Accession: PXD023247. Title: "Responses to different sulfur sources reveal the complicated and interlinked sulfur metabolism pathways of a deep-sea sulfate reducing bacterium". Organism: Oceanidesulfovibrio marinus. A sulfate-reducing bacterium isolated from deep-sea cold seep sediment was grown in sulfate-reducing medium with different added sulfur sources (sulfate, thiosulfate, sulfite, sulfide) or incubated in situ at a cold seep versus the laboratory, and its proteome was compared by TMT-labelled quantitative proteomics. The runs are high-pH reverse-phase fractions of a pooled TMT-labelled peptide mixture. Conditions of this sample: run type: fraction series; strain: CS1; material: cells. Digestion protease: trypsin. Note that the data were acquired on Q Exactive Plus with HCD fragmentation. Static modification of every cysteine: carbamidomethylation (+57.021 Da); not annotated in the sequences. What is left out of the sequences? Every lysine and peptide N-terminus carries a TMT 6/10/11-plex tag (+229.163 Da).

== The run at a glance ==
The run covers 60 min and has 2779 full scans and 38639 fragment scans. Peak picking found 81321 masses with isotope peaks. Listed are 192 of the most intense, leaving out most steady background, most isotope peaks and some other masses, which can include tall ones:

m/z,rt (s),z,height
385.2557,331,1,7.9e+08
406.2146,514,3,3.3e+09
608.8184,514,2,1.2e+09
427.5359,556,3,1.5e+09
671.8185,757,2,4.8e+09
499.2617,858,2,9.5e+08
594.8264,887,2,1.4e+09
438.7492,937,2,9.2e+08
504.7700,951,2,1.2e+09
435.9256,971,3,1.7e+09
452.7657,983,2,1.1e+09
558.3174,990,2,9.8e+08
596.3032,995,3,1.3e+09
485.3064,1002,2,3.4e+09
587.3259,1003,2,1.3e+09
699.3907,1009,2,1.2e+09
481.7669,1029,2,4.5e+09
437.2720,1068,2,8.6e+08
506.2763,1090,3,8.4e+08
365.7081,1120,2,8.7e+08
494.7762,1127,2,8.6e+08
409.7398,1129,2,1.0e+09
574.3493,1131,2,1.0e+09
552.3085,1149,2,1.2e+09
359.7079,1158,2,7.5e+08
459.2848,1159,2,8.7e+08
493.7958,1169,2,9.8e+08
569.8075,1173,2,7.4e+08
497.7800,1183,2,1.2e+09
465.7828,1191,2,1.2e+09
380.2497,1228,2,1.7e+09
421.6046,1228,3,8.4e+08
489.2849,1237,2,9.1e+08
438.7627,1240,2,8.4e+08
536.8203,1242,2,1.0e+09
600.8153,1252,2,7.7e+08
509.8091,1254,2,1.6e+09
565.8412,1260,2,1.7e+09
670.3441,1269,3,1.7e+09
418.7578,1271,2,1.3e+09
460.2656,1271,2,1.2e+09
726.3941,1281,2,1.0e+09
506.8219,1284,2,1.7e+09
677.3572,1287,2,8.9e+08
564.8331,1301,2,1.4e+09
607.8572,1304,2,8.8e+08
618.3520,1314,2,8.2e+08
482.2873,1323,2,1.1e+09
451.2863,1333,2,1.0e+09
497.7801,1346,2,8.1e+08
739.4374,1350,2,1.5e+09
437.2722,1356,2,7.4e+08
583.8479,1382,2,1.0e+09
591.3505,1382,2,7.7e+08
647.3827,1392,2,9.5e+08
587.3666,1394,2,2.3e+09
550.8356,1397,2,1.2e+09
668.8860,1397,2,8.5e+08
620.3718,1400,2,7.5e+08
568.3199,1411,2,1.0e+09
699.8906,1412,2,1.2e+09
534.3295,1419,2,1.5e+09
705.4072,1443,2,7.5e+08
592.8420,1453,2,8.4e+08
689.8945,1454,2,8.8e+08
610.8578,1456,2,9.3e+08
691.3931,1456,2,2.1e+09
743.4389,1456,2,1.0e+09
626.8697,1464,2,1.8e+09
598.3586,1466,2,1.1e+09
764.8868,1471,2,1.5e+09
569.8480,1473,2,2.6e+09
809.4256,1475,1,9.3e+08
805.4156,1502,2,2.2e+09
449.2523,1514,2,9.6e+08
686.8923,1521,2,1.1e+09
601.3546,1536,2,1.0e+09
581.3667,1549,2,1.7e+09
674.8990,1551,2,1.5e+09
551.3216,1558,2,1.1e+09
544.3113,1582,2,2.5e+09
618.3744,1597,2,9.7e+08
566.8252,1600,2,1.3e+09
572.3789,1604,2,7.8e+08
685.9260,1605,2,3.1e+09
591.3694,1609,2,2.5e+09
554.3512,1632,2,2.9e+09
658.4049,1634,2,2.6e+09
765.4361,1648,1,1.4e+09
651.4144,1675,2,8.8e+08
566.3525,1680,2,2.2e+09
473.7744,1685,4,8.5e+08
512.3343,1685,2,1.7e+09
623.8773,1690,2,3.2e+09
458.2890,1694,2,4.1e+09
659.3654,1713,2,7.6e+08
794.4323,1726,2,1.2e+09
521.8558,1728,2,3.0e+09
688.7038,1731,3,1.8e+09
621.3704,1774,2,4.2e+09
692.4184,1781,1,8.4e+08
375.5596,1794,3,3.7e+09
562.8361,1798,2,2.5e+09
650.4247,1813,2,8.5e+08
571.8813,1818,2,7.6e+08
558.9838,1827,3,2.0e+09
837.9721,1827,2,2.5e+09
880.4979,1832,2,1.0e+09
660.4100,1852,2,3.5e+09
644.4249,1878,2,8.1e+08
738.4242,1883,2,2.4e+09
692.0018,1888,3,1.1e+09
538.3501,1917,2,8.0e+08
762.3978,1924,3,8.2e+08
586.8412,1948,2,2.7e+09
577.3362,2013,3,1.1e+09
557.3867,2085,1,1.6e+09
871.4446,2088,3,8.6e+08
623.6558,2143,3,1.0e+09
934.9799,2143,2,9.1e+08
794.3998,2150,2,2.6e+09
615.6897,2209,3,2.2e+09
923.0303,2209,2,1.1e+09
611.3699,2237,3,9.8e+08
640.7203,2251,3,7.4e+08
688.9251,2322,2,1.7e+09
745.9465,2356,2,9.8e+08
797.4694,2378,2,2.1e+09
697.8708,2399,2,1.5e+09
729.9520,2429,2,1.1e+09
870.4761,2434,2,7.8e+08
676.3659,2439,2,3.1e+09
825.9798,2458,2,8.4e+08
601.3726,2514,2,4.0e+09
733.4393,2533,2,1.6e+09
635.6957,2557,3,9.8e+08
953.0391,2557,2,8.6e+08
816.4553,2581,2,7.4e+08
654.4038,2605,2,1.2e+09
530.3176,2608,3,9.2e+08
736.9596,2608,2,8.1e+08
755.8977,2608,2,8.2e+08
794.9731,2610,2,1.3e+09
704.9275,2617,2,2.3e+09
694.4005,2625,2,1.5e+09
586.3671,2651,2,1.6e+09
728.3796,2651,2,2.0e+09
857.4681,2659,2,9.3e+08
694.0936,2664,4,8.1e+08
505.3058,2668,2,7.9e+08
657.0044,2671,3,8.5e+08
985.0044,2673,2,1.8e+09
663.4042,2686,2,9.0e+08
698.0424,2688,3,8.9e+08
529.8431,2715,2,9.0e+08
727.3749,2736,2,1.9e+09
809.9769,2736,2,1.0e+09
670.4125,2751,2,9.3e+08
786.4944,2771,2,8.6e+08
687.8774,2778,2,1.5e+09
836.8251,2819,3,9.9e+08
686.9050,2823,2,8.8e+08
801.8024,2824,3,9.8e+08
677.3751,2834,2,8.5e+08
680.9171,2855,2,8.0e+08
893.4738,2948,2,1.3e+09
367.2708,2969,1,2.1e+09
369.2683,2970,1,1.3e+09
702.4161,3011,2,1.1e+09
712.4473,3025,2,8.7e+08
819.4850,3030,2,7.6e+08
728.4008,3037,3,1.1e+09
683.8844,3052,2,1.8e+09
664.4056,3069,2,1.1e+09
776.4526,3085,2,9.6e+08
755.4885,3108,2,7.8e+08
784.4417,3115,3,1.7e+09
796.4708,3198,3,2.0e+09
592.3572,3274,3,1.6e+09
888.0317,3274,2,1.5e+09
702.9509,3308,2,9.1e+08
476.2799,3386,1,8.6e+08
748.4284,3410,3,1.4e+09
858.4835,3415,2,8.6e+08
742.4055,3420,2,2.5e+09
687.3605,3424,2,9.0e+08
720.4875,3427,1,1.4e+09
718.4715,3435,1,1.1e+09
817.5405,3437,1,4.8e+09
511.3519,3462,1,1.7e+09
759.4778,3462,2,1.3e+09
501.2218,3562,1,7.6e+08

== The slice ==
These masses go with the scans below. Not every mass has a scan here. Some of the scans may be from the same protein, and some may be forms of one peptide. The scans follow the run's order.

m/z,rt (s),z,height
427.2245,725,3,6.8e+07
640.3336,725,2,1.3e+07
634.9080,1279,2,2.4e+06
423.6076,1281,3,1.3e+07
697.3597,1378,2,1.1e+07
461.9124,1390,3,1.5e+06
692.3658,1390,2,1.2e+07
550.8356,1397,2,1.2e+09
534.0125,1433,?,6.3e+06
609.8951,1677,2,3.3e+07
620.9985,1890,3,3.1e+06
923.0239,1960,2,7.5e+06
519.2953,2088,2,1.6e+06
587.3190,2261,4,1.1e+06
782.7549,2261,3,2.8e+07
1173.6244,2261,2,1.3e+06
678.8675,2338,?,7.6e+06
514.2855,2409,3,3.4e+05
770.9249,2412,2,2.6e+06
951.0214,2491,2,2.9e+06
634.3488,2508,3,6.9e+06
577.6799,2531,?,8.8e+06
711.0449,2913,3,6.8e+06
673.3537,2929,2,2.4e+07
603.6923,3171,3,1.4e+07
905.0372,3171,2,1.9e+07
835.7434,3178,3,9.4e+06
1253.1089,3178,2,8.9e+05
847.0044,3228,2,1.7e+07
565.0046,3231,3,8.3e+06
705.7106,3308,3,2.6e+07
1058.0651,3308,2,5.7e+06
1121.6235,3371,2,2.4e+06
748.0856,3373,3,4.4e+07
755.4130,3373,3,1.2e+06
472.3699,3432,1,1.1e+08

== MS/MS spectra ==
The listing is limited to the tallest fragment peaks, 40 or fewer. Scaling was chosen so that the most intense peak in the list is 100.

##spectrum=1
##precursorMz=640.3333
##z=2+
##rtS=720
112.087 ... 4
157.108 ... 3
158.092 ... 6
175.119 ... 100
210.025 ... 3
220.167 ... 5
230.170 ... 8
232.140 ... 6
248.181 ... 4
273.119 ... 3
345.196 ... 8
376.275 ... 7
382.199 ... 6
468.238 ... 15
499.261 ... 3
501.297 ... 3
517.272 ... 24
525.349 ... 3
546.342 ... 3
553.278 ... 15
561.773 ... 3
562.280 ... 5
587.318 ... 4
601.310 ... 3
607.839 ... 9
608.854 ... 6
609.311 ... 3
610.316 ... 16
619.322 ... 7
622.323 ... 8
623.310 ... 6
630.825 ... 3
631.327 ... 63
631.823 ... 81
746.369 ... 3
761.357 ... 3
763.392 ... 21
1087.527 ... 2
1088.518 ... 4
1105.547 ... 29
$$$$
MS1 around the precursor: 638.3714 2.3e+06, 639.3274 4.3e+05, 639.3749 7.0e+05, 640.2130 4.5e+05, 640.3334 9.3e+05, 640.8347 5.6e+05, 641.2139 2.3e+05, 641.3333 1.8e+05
Explained peaks: 112.087 -> R-17 immonium, 157.108 -> y1-18, 158.092 -> y1-17, 175.119 -> y1, 230.170 -> cleaved tag, 273.119 -> y2-17, 345.196 -> b1, 382.199 -> b4^2, 468.238 -> y7^2, 499.261 -> y4-18, 501.297 -> b2, 517.272 -> y4, 553.278 -> b7^2, 631.327 -> prec-18^2, 631.823 -> prec-17^2, 746.369 -> b4-17, 761.357 -> y6-18, 763.392 -> b4, 1087.527 -> b7-18, 1088.518 -> b7-17, 1105.547 -> b7
Potential peptides: {"DRFDQVDR": "90%"}

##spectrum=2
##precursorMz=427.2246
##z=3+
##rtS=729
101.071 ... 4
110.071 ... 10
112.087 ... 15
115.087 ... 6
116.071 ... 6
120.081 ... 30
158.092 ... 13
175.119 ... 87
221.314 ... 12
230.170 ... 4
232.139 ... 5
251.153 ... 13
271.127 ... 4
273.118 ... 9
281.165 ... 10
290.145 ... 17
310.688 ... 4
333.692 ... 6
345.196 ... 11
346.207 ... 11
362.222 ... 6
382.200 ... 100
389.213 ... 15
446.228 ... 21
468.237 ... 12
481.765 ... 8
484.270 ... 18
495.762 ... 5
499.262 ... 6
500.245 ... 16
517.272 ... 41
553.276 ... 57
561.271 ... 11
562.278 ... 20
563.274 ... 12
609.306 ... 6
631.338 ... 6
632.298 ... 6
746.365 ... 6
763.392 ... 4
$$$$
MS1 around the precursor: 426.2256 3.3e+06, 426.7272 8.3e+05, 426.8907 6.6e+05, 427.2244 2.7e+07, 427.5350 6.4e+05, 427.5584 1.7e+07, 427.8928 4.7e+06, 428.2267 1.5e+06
The same neutral mass as scan 1, at another charge and at about the same time. Recurring here: scan 1's b1, b4, b4^2, b7^2, y1, y4 and y7^2.
Explained peaks: 101.071 -> Q immonium, 112.087 -> R-17 immonium, 120.081 -> F immonium, 158.092 -> y1-17, 175.119 -> y1, 230.170 -> cleaved tag, 251.153 -> b2^2, 273.118 -> y2-17, 290.145 -> y2, 345.196 -> b1, 382.200 -> b4^2, 389.213 -> y3, 446.228 -> b5^2, 468.237 -> y7^2, 484.270 -> b2-17, 495.762 -> b6^2, 499.262 -> y4-18, 500.245 -> y4-17, 517.272 -> y4, 553.276 -> b7^2, 631.338 -> b3-17, 632.298 -> y5, 746.365 -> b4-17, 763.392 -> b4
Potential peptides: {"DRFDQVDR": "99%"}

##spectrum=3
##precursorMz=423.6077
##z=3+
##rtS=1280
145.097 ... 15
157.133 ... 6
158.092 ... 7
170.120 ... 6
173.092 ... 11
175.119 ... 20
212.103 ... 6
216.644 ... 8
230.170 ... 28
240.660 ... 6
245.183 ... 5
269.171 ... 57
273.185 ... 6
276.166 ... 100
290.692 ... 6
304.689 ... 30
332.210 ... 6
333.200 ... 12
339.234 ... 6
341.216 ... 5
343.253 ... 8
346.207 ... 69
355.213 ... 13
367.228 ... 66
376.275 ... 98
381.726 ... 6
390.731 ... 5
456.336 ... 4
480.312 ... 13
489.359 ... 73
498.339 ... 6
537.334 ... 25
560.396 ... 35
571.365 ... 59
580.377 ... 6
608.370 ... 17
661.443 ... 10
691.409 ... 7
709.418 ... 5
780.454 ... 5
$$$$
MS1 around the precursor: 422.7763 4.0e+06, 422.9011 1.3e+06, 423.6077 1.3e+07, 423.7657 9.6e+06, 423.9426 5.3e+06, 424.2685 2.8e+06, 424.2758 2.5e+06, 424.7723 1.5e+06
Explained peaks: 145.097 -> internal AT-28, 173.092 -> internal AT, 230.170 -> cleaved tag, 240.660 -> b2^2, 245.183 -> y2^2, 269.171 -> b3^2, 304.689 -> b4^2, 339.234 -> a1, 346.207 -> b5-18^2, 355.213 -> b5^2, 367.228 -> b1, 376.275 -> y1, 381.726 -> b6-18^2, 390.731 -> b6^2, 480.312 -> b2, 489.359 -> y2, 537.334 -> b3, 560.396 -> y3, 580.377 -> a4, 608.370 -> b4, 661.443 -> y4, 691.409 -> b5-18, 709.418 -> b5, 780.454 -> b6
Potential peptides: {"HIGATALK": "99%"}

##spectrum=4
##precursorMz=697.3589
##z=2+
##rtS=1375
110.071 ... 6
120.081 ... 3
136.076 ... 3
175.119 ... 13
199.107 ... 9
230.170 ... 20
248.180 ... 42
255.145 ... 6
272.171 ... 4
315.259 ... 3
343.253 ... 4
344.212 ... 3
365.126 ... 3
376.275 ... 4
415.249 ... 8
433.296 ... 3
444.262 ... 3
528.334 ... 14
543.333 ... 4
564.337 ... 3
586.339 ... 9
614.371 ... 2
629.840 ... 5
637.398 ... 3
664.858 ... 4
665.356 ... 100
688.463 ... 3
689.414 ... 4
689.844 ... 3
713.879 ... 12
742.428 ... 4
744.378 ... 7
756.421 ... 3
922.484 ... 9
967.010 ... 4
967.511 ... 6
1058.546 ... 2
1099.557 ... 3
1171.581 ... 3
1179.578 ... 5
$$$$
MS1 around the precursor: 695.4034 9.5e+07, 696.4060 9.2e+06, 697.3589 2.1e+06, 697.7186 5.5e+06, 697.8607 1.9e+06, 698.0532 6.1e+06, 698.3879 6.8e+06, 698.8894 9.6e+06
Explained peaks: 120.081 -> F immonium, 175.119 -> y1, 230.170 -> cleaved tag, 255.145 -> y2-17, 272.171 -> y2, 315.259 -> a1, 343.253 -> b1, 586.339 -> b3, 665.356 -> prec-64^2, 744.378 -> y6-64, 1058.546 -> b7-64
Potential peptides: {"LQDM[Oxidation]NFQPR": "90%"}

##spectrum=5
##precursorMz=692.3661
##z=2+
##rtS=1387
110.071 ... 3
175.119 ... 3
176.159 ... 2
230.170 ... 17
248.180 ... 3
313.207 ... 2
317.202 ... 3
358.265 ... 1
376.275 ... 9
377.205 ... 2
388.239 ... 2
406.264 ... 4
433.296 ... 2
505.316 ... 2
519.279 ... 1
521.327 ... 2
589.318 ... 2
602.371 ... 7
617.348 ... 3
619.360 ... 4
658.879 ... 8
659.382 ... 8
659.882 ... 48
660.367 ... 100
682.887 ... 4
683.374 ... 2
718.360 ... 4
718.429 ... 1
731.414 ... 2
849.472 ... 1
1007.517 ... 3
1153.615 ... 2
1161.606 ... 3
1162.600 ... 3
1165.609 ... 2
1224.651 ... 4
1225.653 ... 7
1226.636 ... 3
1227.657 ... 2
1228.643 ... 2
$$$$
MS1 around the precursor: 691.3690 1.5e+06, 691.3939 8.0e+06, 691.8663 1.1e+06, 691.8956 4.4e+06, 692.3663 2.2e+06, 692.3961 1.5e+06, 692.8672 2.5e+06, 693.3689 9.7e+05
Explained peaks: 230.170 -> cleaved tag, 358.265 -> y1-18, 376.275 -> y1, 377.205 -> b1, 505.316 -> y2, 589.318 -> b3-64, 602.371 -> y3, 660.367 -> prec-64^2, 718.360 -> b4-64, 731.414 -> y4, 1007.517 -> y6
Potential peptides: {"M[Oxidation]FEEPEK": "90%"}

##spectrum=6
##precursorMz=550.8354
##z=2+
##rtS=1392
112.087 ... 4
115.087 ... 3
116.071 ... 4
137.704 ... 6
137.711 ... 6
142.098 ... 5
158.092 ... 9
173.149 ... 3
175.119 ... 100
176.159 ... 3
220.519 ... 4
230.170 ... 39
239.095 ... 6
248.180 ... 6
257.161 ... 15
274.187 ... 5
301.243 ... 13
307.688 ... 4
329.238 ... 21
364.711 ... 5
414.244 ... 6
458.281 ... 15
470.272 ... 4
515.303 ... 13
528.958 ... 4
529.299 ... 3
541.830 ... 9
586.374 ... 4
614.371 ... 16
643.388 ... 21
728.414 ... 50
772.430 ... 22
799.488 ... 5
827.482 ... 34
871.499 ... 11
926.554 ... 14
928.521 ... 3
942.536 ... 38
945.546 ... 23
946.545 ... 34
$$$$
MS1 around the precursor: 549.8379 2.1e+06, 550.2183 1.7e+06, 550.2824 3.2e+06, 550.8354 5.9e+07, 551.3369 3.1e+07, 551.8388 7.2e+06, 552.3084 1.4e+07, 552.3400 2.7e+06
Explained peaks: 112.087 -> R-17 immonium, 158.092 -> y1-17, 175.119 -> y1, 230.170 -> cleaved tag, 257.161 -> y2-17, 274.187 -> y2, 301.243 -> a1, 329.238 -> b1, 458.281 -> b2, 470.272 -> y4-17, 515.303 -> b3, 541.830 -> prec-18^2, 586.374 -> a4, 614.371 -> b4, 643.388 -> y6, 728.414 -> b5, 772.430 -> y7, 799.488 -> a6, 827.482 -> b6, 926.554 -> b7
Potential peptides: {"VEGVNVVR": "99%"}

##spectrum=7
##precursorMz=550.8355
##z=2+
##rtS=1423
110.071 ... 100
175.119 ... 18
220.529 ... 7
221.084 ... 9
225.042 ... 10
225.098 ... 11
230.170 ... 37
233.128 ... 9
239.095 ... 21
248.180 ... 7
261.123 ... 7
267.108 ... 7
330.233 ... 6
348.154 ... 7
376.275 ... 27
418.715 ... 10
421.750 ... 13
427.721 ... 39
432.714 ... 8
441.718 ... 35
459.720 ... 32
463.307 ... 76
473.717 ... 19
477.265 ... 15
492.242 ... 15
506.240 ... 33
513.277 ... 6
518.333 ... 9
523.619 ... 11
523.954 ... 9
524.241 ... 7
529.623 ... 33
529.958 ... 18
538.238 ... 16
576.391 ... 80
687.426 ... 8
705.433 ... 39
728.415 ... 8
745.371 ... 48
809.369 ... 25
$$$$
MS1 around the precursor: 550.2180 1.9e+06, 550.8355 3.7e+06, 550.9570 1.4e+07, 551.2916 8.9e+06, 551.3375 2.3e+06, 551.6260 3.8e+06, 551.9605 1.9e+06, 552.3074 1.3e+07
Explained peaks: 175.119 -> y1, 230.170 -> cleaved tag, 728.415 -> b5
Potential peptides: {"VEGVNVVR": "90%"}

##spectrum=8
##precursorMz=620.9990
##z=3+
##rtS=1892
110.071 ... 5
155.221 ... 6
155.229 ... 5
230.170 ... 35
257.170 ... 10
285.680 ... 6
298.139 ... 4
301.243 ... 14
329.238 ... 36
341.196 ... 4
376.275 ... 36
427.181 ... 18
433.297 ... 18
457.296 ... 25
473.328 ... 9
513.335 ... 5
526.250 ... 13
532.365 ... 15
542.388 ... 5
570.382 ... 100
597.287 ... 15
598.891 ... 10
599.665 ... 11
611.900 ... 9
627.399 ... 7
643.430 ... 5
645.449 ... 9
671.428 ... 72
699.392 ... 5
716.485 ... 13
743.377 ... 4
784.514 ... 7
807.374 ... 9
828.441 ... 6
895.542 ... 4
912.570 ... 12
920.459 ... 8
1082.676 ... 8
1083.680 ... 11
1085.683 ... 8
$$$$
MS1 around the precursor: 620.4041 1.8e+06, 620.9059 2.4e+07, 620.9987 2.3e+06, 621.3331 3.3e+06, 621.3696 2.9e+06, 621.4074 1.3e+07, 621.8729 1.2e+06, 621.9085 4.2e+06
Explained peaks: 110.071 -> H immonium, 230.170 -> cleaved tag, 257.170 -> y2^2, 285.680 -> y3^2, 341.196 -> y4-18^2, 376.275 -> y1, 513.335 -> y2, 599.665 -> prec-64^3, 699.392 -> y4, 743.377 -> b5-64, 807.374 -> b5, 828.441 -> y5, 920.459 -> b6
Potential peptides: {"DM[Oxidation]VTDIIEEGHK": "99%"}
Another precursor seems to contribute: VQLTPPK, 2+, precursor 620.91. Ions: 457.296 -> b2, 473.328 -> y2, 570.382 -> b3, 671.428 -> b4, 784.514 -> y5, 912.570 -> y6

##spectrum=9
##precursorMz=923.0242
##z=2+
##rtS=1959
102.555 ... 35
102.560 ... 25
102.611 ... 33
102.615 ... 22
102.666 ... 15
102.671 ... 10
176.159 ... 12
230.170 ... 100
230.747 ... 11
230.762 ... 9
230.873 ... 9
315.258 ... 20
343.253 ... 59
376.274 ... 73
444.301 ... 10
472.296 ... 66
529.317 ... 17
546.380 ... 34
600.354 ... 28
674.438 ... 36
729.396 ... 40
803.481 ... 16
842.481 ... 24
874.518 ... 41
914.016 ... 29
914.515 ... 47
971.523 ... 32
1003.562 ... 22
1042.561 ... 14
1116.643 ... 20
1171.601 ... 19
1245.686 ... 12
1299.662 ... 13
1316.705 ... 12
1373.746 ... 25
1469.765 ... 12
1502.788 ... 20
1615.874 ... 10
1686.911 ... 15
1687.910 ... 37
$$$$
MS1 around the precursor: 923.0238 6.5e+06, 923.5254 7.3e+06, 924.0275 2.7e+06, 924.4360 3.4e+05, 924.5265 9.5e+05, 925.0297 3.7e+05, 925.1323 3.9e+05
Explained peaks: none made
Potential peptides: no confident match

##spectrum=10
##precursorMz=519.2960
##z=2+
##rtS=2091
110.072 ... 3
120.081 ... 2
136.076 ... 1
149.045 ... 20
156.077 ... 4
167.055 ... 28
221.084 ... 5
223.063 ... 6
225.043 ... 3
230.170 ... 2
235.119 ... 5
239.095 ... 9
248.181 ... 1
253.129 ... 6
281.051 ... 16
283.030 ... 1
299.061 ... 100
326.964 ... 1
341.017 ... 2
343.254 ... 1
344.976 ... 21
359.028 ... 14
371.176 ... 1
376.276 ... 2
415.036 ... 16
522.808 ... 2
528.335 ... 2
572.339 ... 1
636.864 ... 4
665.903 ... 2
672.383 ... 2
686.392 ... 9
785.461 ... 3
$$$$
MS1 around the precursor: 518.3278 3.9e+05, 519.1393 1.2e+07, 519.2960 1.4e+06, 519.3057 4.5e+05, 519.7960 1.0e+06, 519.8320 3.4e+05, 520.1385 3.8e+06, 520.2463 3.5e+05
Explained peaks: 110.072 -> H immonium, 156.077 -> y1, 230.170 -> cleaved tag, 235.119 -> y2-18, 253.129 -> y2, 343.254 -> b1, 686.392 -> b4, 785.461 -> b5
Potential peptides: {"ILDDVPH": "60%", "none of these": "40%"}

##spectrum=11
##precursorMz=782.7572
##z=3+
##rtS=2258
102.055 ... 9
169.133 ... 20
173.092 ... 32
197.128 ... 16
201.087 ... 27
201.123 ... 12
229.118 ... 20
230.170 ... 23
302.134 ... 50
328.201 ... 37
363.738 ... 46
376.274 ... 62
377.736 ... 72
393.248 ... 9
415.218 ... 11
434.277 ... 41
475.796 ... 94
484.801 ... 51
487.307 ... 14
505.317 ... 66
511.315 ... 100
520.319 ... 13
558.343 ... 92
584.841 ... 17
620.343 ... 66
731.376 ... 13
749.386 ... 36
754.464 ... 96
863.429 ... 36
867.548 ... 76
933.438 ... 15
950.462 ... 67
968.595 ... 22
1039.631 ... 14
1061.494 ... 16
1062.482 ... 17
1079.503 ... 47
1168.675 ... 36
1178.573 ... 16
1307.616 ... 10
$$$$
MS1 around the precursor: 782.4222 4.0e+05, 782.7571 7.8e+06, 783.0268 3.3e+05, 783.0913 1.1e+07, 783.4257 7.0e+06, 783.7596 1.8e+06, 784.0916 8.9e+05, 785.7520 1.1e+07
Explained peaks: 102.055 -> E immonium, 169.133 -> internal PV-28, 173.092 -> internal TA, 197.128 -> internal PV, 201.087 -> internal AE, 201.123 -> internal EV-28, 229.118 -> internal EV, 230.170 -> cleaved tag, 302.134 -> internal TAE, 376.274 -> y1, 415.218 -> internal ITAE, 487.307 -> y2-18, 505.317 -> y2, 558.343 -> b3, 620.343 -> y3, 731.376 -> y4-18, 749.386 -> y4, 754.464 -> b5, 863.429 -> y5, 867.548 -> b6, 933.438 -> y6-17, 950.462 -> y6, 968.595 -> b7, 1039.631 -> b8, 1061.494 -> y7-18, 1062.482 -> y7-17, 1079.503 -> y7, 1168.675 -> b9, 1178.573 -> y8, 1307.616 -> y9
Potential peptides: {"LSQPVITAEVESNEDEK": "99%"}

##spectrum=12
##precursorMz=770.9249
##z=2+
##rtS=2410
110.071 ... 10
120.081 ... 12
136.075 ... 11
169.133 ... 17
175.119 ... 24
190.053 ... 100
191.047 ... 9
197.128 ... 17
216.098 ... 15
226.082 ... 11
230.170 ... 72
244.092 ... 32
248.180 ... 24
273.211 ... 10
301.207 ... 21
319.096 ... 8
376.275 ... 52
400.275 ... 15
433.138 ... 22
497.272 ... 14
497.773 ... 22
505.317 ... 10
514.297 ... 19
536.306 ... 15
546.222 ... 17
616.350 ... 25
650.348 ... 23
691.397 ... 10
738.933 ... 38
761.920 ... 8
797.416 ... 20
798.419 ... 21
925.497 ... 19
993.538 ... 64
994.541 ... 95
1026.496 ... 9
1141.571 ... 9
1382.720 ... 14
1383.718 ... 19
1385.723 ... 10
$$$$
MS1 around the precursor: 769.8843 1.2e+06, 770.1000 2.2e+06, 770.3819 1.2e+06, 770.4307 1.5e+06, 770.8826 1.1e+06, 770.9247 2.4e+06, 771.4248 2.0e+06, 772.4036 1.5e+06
Explained peaks: 120.081 -> F immonium, 230.170 -> cleaved tag, 273.211 -> a1, 301.207 -> b1, 376.275 -> y1, 400.275 -> b2, 505.317 -> y2, 616.350 -> b4, 691.397 -> y3, 761.920 -> prec-18^2, 925.497 -> y5, 1141.571 -> y7
Potential peptides: {"AVTDSFWEK": "99%"}

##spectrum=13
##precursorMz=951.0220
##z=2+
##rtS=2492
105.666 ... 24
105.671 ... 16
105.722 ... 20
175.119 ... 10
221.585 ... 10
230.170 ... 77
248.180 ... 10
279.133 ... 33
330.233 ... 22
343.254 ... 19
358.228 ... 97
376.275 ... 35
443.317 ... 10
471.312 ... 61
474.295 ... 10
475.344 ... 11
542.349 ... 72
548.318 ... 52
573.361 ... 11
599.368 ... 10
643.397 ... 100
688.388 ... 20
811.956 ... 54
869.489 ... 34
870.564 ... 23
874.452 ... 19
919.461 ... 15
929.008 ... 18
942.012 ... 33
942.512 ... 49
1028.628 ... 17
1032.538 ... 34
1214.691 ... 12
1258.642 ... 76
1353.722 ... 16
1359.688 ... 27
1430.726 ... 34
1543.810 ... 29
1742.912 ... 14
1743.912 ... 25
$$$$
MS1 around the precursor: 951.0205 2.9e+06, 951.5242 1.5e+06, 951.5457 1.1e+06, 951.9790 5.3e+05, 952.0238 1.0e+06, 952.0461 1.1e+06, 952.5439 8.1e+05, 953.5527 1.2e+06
Explained peaks: 230.170 -> cleaved tag, 279.133 -> y2, 330.233 -> a1, 358.228 -> b1, 443.317 -> a2, 471.312 -> b2, 542.349 -> b3, 548.318 -> y4, 643.397 -> b4, 811.956 -> b13^2, 869.489 -> b6, 942.012 -> prec-18^2, 942.512 -> prec-17^2, 1032.538 -> y9, 1258.642 -> y11, 1353.722 -> b11, 1359.688 -> y12, 1430.726 -> y13, 1543.810 -> y14
Potential peptides: {"QLATPEGLNAELRPY": "98%"}

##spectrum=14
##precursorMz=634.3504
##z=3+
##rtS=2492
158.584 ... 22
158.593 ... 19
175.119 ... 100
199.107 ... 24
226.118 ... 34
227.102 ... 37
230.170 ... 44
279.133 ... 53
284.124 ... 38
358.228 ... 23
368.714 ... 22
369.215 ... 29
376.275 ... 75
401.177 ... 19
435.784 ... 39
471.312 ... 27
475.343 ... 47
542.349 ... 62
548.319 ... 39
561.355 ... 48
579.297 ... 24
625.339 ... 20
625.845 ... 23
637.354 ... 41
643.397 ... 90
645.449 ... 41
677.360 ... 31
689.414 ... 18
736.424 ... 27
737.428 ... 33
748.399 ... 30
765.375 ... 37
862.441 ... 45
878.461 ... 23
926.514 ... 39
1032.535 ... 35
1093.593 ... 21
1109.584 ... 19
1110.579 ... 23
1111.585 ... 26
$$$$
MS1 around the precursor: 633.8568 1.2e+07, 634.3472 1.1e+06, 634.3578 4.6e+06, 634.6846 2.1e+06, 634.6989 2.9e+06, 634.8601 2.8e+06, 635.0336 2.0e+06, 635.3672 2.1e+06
Same neutral mass as scan 13, at another charge and at about the same time. Recurring here: scan 13's b1, b2, b3, b4, y2 and y4.
Explained peaks: 230.170 -> cleaved tag, 279.133 -> y2, 284.124 -> internal PEG, 358.228 -> b1, 471.312 -> b2, 542.349 -> b3, 548.319 -> y4, 643.397 -> b4, 677.360 -> y5, 748.399 -> y6, 862.441 -> y7, 926.514 -> b7
Potential peptides: {"QLATPEGLNAELRPY": "99%"}

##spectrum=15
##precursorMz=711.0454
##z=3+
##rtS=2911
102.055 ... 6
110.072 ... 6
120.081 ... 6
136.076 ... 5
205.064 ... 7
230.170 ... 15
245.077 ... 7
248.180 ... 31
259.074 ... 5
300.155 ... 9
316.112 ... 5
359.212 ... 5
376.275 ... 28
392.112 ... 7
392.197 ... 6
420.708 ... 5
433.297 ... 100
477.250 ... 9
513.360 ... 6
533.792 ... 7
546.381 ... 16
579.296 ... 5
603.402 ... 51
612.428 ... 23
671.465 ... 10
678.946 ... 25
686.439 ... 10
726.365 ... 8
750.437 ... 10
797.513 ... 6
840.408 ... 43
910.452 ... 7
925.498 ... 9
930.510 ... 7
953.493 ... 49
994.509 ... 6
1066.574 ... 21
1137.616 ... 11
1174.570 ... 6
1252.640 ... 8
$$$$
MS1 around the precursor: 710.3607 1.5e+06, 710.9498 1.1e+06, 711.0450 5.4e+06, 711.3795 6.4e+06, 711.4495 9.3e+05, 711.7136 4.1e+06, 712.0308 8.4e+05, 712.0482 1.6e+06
Explained peaks: 102.055 -> E immonium, 120.081 -> F immonium, 136.076 -> Y immonium, 205.064 -> internal M[Oxidation]G, 230.170 -> cleaved tag, 245.077 -> internal DE, 300.155 -> internal LAD, 316.112 -> internal ADE, 359.212 -> b1, 376.275 -> y1, 392.112 -> internal DEM[Oxidation], 433.297 -> y2, 546.381 -> y3, 579.296 -> b3, 603.402 -> y4, 686.439 -> y5-64, 726.365 -> b4, 750.437 -> y5, 840.408 -> b6, 925.498 -> a7, 930.510 -> y7-64, 953.493 -> b7, 994.509 -> y7, 1066.574 -> b8, 1137.616 -> b9, 1252.640 -> b10
Potential peptides: {"EYGFGGILADEM[Oxidation]GLGK": "99%"}

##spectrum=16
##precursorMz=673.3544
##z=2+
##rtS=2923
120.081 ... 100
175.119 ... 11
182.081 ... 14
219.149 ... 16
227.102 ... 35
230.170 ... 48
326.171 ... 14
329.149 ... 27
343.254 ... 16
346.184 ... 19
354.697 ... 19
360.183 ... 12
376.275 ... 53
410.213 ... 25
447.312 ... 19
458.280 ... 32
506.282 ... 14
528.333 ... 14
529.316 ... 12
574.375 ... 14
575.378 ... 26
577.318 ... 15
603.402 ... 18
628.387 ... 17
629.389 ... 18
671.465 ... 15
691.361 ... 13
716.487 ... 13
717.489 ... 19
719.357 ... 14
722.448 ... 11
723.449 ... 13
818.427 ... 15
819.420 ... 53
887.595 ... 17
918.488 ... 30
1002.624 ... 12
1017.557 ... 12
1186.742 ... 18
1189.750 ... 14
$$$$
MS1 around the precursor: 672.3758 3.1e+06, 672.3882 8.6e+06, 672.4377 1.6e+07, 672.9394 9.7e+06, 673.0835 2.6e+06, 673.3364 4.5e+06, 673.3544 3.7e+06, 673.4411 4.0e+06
Explained peaks: 120.081 -> F immonium, 182.081 -> y1, 230.170 -> cleaved tag, 329.149 -> y2, 506.282 -> b2, 577.318 -> b3, 691.361 -> b4, 819.420 -> b5, 918.488 -> b6, 1017.557 -> b7
Potential peptides: {"EFANQVVFY": "99%"}

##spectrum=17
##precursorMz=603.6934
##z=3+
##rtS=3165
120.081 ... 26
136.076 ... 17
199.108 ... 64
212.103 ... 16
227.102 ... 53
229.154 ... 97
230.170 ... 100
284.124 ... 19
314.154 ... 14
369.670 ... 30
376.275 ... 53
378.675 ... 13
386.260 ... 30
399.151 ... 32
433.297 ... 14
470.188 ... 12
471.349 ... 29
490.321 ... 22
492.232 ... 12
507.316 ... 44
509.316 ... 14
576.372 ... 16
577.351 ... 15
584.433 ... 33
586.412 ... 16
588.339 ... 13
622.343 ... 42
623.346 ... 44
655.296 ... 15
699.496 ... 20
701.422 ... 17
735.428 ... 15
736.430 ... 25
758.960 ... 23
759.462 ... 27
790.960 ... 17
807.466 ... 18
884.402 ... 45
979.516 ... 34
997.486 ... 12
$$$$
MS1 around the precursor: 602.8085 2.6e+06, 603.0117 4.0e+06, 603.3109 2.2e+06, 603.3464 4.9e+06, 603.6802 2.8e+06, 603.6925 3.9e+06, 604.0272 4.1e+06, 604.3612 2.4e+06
Explained peaks: 136.076 -> Y immonium, 229.154 -> y2, 230.170 -> cleaved tag, 492.232 -> b2, 584.433 -> internal LLK, 586.412 -> y3, 655.296 -> b3, 699.496 -> y4, 790.960 -> b9^2, 884.402 -> b5, 997.486 -> b6
Potential peptides: {"M[Oxidation]DYTQILLKPL": "99%"}

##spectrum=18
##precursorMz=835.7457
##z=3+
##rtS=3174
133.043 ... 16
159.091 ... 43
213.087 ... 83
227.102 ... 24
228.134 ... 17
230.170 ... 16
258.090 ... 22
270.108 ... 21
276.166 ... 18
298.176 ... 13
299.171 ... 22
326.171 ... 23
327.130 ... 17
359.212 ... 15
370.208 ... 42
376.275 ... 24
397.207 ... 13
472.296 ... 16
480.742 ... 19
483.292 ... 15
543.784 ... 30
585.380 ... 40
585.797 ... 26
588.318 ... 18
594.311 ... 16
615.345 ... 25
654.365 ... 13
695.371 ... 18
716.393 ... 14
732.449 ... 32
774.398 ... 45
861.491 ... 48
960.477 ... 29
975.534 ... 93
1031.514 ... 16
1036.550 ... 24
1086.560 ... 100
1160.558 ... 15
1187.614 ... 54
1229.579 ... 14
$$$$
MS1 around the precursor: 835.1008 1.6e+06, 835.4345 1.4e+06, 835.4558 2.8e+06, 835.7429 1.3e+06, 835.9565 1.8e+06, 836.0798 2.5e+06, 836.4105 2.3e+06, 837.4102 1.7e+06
Explained peaks: 133.043 -> C(cam) immonium, 159.091 -> W immonium, 230.170 -> cleaved tag, 276.166 -> y2, 299.171 -> y5-18^2, 543.784 -> y9^2, 588.318 -> b3, 615.345 -> y5, 716.393 -> y6, 774.398 -> b4, 960.477 -> b5, 1031.514 -> b6, 1086.560 -> y9, 1160.558 -> b7
Potential peptides: {"TQEWWAECVPCLTPLETR": "99%"}

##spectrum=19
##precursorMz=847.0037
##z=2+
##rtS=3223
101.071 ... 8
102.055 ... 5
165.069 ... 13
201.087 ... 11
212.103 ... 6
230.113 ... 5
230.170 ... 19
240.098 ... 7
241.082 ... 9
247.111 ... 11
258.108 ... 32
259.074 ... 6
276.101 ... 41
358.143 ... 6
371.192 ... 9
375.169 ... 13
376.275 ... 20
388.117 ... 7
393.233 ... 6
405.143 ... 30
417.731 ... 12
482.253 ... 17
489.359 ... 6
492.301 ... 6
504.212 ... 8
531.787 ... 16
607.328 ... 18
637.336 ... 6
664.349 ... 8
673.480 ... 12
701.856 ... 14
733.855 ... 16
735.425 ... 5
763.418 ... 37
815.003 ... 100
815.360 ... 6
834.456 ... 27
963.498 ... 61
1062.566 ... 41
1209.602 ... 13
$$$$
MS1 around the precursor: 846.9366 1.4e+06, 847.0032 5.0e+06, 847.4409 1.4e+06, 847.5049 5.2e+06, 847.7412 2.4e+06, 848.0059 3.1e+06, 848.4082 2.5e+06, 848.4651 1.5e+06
Explained peaks: 101.071 -> Q immonium, 230.170 -> cleaved tag, 376.275 -> y1, 489.359 -> y2, 673.480 -> y4, 815.003 -> prec-64^2
Potential peptides: {"SQM[Oxidation]SILDALLK": "90%"}

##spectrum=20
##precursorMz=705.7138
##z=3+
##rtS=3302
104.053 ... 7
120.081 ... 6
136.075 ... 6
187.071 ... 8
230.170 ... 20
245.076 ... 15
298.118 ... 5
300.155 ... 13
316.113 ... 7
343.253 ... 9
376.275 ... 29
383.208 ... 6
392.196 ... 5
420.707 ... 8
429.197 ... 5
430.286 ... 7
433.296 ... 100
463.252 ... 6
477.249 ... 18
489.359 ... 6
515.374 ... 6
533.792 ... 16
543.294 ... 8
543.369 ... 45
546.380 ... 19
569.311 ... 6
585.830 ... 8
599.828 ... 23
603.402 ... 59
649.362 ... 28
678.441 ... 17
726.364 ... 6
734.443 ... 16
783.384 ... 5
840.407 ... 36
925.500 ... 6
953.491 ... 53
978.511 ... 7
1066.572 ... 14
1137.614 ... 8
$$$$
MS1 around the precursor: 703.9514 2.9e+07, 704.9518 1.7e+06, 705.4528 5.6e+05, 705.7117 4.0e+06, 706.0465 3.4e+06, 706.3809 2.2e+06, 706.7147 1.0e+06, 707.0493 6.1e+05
Against scan 15, this peptide measures about 15.99 Da lighter. Shared peaks include that scan's b6, b7, b8, b9, y1, y2, y3 and y4. Shifted by that mass: that scan's y5 to 734.443, y7 to 978.511.
Explained peaks: 104.053 -> M immonium, 120.081 -> F immonium, 136.075 -> Y immonium, 187.071 -> internal AD, 230.170 -> cleaved tag, 245.076 -> internal DE, 300.155 -> internal LAD, 316.113 -> internal ADE, 376.275 -> y1, 429.197 -> internal LADE, 433.296 -> y2, 546.380 -> y3, 603.402 -> y4, 726.364 -> b4, 734.443 -> y5, 783.384 -> b5, 840.407 -> b6, 925.500 -> a7, 953.491 -> b7, 978.511 -> y7, 1066.572 -> b8, 1137.614 -> b9
Potential peptides: {"EYGFGGILADEMGLGK": "99%"}

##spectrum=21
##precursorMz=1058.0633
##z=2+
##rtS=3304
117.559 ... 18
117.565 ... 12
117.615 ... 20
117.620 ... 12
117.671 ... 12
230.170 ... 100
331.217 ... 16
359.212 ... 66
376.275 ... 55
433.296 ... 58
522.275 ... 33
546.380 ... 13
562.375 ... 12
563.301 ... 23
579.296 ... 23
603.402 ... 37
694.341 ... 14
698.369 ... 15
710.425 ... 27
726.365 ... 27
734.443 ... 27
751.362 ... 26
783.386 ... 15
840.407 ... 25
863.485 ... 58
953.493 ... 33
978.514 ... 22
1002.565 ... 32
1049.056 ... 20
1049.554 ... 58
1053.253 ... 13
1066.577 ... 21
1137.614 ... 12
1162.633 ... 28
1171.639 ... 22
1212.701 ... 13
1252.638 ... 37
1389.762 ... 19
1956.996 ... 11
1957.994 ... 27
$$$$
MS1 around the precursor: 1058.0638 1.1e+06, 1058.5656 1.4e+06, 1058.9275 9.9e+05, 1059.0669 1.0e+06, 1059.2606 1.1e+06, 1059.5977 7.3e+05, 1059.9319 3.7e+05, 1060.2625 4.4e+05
Same neutral mass as scan 20, in a different charge state and at about the same time. Recurring here: that scan's b8, b9, y1, y2, y3, y4, y5 and y7.
Explained peaks: 230.170 -> cleaved tag, 331.217 -> a1, 359.212 -> b1, 376.275 -> y1, 433.296 -> y2, 522.275 -> b2, 546.380 -> y3, 579.296 -> b3, 603.402 -> y4, 698.369 -> a4, 726.365 -> b4, 734.443 -> y5, 783.386 -> b5, 840.407 -> b6, 863.485 -> y6, 953.493 -> b7, 978.514 -> y7, 1049.056 -> prec-18^2, 1049.554 -> y8, 1066.577 -> b8, 1137.614 -> b9, 1162.633 -> y9, 1252.638 -> b10, 1389.762 -> y12
Potential peptides: {"EYGFGGILADEMGLGK": "99%"}
Another precursor seems to contribute: GFEMGPPLLPLGTTDEEKLESVK, 3+, precursor 1058.93. Ions: 562.375 -> y3, 563.301 -> b3, 694.341 -> b4, 751.362 -> b5, 1171.639 -> b9

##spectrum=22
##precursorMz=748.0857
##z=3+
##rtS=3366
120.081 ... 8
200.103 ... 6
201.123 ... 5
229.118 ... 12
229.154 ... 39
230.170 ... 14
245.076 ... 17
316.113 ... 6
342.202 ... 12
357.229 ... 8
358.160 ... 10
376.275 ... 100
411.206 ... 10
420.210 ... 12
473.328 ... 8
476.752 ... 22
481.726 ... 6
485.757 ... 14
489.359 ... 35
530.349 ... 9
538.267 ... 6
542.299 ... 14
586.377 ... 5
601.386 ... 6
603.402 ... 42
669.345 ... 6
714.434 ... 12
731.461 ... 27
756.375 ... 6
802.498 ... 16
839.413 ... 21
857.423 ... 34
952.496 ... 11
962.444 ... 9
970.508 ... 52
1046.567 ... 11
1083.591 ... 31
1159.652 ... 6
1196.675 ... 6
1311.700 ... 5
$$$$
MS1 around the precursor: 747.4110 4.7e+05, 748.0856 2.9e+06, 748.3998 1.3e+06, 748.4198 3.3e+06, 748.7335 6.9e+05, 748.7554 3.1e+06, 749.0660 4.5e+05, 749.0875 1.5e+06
Explained peaks: 120.081 -> F immonium, 200.103 -> internal AQ, 201.123 -> internal LD-28, 229.118 -> internal LD, 230.170 -> cleaved tag, 245.076 -> internal DE, 316.113 -> internal DEA, 342.202 -> internal ILD, 358.160 -> internal LDE, 376.275 -> y1, 489.359 -> y2, 586.377 -> y3-17, 603.402 -> y3, 669.345 -> b3, 714.434 -> y4-17, 731.461 -> y4, 756.375 -> b4, 802.498 -> y5, 839.413 -> b5-18, 857.423 -> b5, 952.496 -> b6-18, 970.508 -> b6, 1046.567 -> y7, 1083.591 -> b7, 1159.652 -> y8, 1196.675 -> b8, 1311.700 -> b9
Potential peptides: {"YEFSTIILDEAQNIK": "99%"}

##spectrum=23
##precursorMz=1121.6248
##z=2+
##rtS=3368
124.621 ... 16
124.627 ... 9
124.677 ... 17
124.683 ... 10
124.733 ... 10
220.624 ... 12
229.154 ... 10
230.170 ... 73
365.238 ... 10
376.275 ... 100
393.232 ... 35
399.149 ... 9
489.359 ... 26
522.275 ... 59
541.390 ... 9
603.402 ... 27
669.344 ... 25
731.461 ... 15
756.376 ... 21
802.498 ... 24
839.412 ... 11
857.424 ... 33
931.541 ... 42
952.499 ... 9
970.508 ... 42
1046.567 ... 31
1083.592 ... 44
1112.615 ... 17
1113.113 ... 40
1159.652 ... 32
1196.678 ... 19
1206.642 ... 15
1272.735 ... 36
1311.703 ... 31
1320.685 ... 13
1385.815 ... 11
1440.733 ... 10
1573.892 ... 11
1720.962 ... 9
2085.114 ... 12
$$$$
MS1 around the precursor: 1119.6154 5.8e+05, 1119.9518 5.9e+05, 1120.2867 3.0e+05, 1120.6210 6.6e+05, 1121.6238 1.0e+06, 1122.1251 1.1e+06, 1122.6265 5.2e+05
The same neutral mass as scan 22, in a different charge state and at about the same time. The peaks in common include scan 22's b9, y1, y2, y3, y4, y5, y7 and y8.
Explained peaks: 230.170 -> cleaved tag, 365.238 -> a1, 376.275 -> y1, 393.232 -> b1, 489.359 -> y2, 522.275 -> b2, 603.402 -> y3, 669.344 -> b3, 731.461 -> y4, 756.376 -> b4, 802.498 -> y5, 839.412 -> b5-18, 857.424 -> b5, 931.541 -> y6, 952.499 -> b6-18, 970.508 -> b6, 1046.567 -> y7, 1083.592 -> b7, 1112.615 -> prec-18^2, 1113.113 -> prec-17^2, 1159.652 -> y8, 1196.678 -> b8, 1272.735 -> y9, 1311.703 -> b9, 1385.815 -> y10, 1440.733 -> b10, 1573.892 -> y12, 1720.962 -> y13
Potential peptides: {"YEFSTIILDEAQNIK": "99%"}

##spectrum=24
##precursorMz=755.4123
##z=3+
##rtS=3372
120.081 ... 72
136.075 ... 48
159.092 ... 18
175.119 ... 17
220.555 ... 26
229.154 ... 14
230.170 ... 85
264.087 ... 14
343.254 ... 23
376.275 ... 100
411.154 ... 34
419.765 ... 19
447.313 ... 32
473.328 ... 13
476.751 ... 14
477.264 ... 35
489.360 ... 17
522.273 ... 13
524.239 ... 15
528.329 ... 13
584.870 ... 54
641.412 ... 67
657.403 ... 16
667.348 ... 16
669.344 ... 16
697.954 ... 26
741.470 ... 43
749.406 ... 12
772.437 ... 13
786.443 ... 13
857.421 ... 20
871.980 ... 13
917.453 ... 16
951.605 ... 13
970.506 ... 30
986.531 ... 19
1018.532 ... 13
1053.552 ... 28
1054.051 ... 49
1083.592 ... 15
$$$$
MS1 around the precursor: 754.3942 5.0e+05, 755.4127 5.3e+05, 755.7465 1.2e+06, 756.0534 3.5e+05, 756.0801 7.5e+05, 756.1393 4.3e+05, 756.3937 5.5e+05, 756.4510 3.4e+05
Against scan 22, the neutral mass is about 21.98 Da heavier. Recurring here: scan 22's b3, b5, b6, b7, y1 and y2.
Explained peaks: 120.081 -> F immonium, 136.075 -> Y immonium, 230.170 -> cleaved tag, 376.275 -> y1, 477.264 -> y6^2, 489.360 -> y2, 522.273 -> b2, 669.344 -> b3, 749.406 -> prec-18^3, 857.421 -> b5, 871.980 -> y13^2, 970.506 -> b6, 1083.592 -> b7
Potential peptides: {"YEFSTIILDEAQNIK, carrying a sodium ion in place of a proton (+21.982 Da) at an undetermined site": "90%"}

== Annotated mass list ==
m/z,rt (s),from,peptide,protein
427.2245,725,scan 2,DRFDQVDR,ATP-dependent helicase (A0A6P1ZEV6)
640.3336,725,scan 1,DRFDQVDR,ATP-dependent helicase (A0A6P1ZEV6)
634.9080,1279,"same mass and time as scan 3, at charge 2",HIGATALK,ATP-dependent helicase (A0A6P1ZEV6)
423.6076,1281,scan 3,HIGATALK,ATP-dependent helicase (A0A6P1ZEV6)
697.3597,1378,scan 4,LQDM[Oxidation]NFQPR,ATP-dependent helicase (A0A6P1ZEV6)
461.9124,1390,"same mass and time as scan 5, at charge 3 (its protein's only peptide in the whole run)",M[Oxidation]FEEPEK,LysR family transcriptional regulator (A0A6P1ZP50) (rests on one peptide)
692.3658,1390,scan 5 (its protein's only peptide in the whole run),M[Oxidation]FEEPEK,LysR family transcriptional regulator (A0A6P1ZP50) (rests on one peptide)
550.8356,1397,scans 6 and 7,VEGVNVVR,rplW
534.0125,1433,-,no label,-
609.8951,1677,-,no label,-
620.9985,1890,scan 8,DM[Oxidation]VTDIIEEGHK,ATP-dependent helicase (A0A6P1ZEV6)
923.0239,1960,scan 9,no label,-
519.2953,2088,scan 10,ILDDVPH (uncertain),"ATP-dependent helicase (A0A6P1ZEV6), if the peptide is right"
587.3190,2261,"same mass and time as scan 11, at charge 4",LSQPVITAEVESNEDEK,ATP-dependent helicase (A0A6P1ZEV6)
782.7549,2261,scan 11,LSQPVITAEVESNEDEK,ATP-dependent helicase (A0A6P1ZEV6)
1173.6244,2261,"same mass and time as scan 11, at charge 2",LSQPVITAEVESNEDEK,ATP-dependent helicase (A0A6P1ZEV6)
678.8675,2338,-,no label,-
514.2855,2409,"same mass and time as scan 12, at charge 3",AVTDSFWEK,ATP-dependent helicase (A0A6P1ZEV6)
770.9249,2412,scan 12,AVTDSFWEK,ATP-dependent helicase (A0A6P1ZEV6)
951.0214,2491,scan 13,QLATPEGLNAELRPY,ATP-dependent helicase (A0A6P1ZEV6)
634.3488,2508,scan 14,QLATPEGLNAELRPY,ATP-dependent helicase (A0A6P1ZEV6)
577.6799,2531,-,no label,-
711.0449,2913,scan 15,EYGFGGILADEM[Oxidation]GLGK,ATP-dependent helicase (A0A6P1ZEV6)
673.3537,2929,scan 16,EFANQVVFY,rplW
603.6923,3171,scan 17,M[Oxidation]DYTQILLKPL,rplW
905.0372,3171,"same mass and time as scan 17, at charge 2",M[Oxidation]DYTQILLKPL,rplW
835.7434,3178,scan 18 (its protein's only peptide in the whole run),TQEWWAECVPCLTPLETR,L-rhamnose mutarotase (A0A6P1ZHL7) (rests on one peptide)
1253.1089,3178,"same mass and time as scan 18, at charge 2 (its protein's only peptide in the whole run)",TQEWWAECVPCLTPLETR,L-rhamnose mutarotase (A0A6P1ZHL7) (rests on one peptide)
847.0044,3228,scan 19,SQM[Oxidation]SILDALLK,ATP-dependent helicase (A0A6P1ZEV6)
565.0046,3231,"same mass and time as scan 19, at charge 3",SQM[Oxidation]SILDALLK,ATP-dependent helicase (A0A6P1ZEV6)
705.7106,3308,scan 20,EYGFGGILADEMGLGK,ATP-dependent helicase (A0A6P1ZEV6)
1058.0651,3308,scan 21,EYGFGGILADEMGLGK,ATP-dependent helicase (A0A6P1ZEV6)
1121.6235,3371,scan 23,YEFSTIILDEAQNIK,ATP-dependent helicase (A0A6P1ZEV6)
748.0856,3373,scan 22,YEFSTIILDEAQNIK,ATP-dependent helicase (A0A6P1ZEV6)
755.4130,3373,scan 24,"YEFSTIILDEAQNIK, carrying a sodium ion in place of a proton (+21.982 Da) at an undetermined site",ATP-dependent helicase (A0A6P1ZEV6)
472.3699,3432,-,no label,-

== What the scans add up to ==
- Scans 1, 2, 3, 4, 8, 11, 12, 13, 14, 15, 19, 20, 21, 22, 23 and 24: 10 peptides of ATP-dependent helicase (DQK91_13335, A0A6P1ZEV6). These scans cover residues 93-100, 423-431, 473-489, 575-583, 596-610, 623-638, 721-735, 868-878, 910-921 and 955-962 of its 1069 residues. Scan 10 may belong here too.
- Scans 6, 7, 16 and 17: 3 peptides of Large ribosomal subunit protein uL23 (rplW, A0A6P1ZCS1). These scans cover residues 1-11, 21-29 and 51-58 of its 96 residues.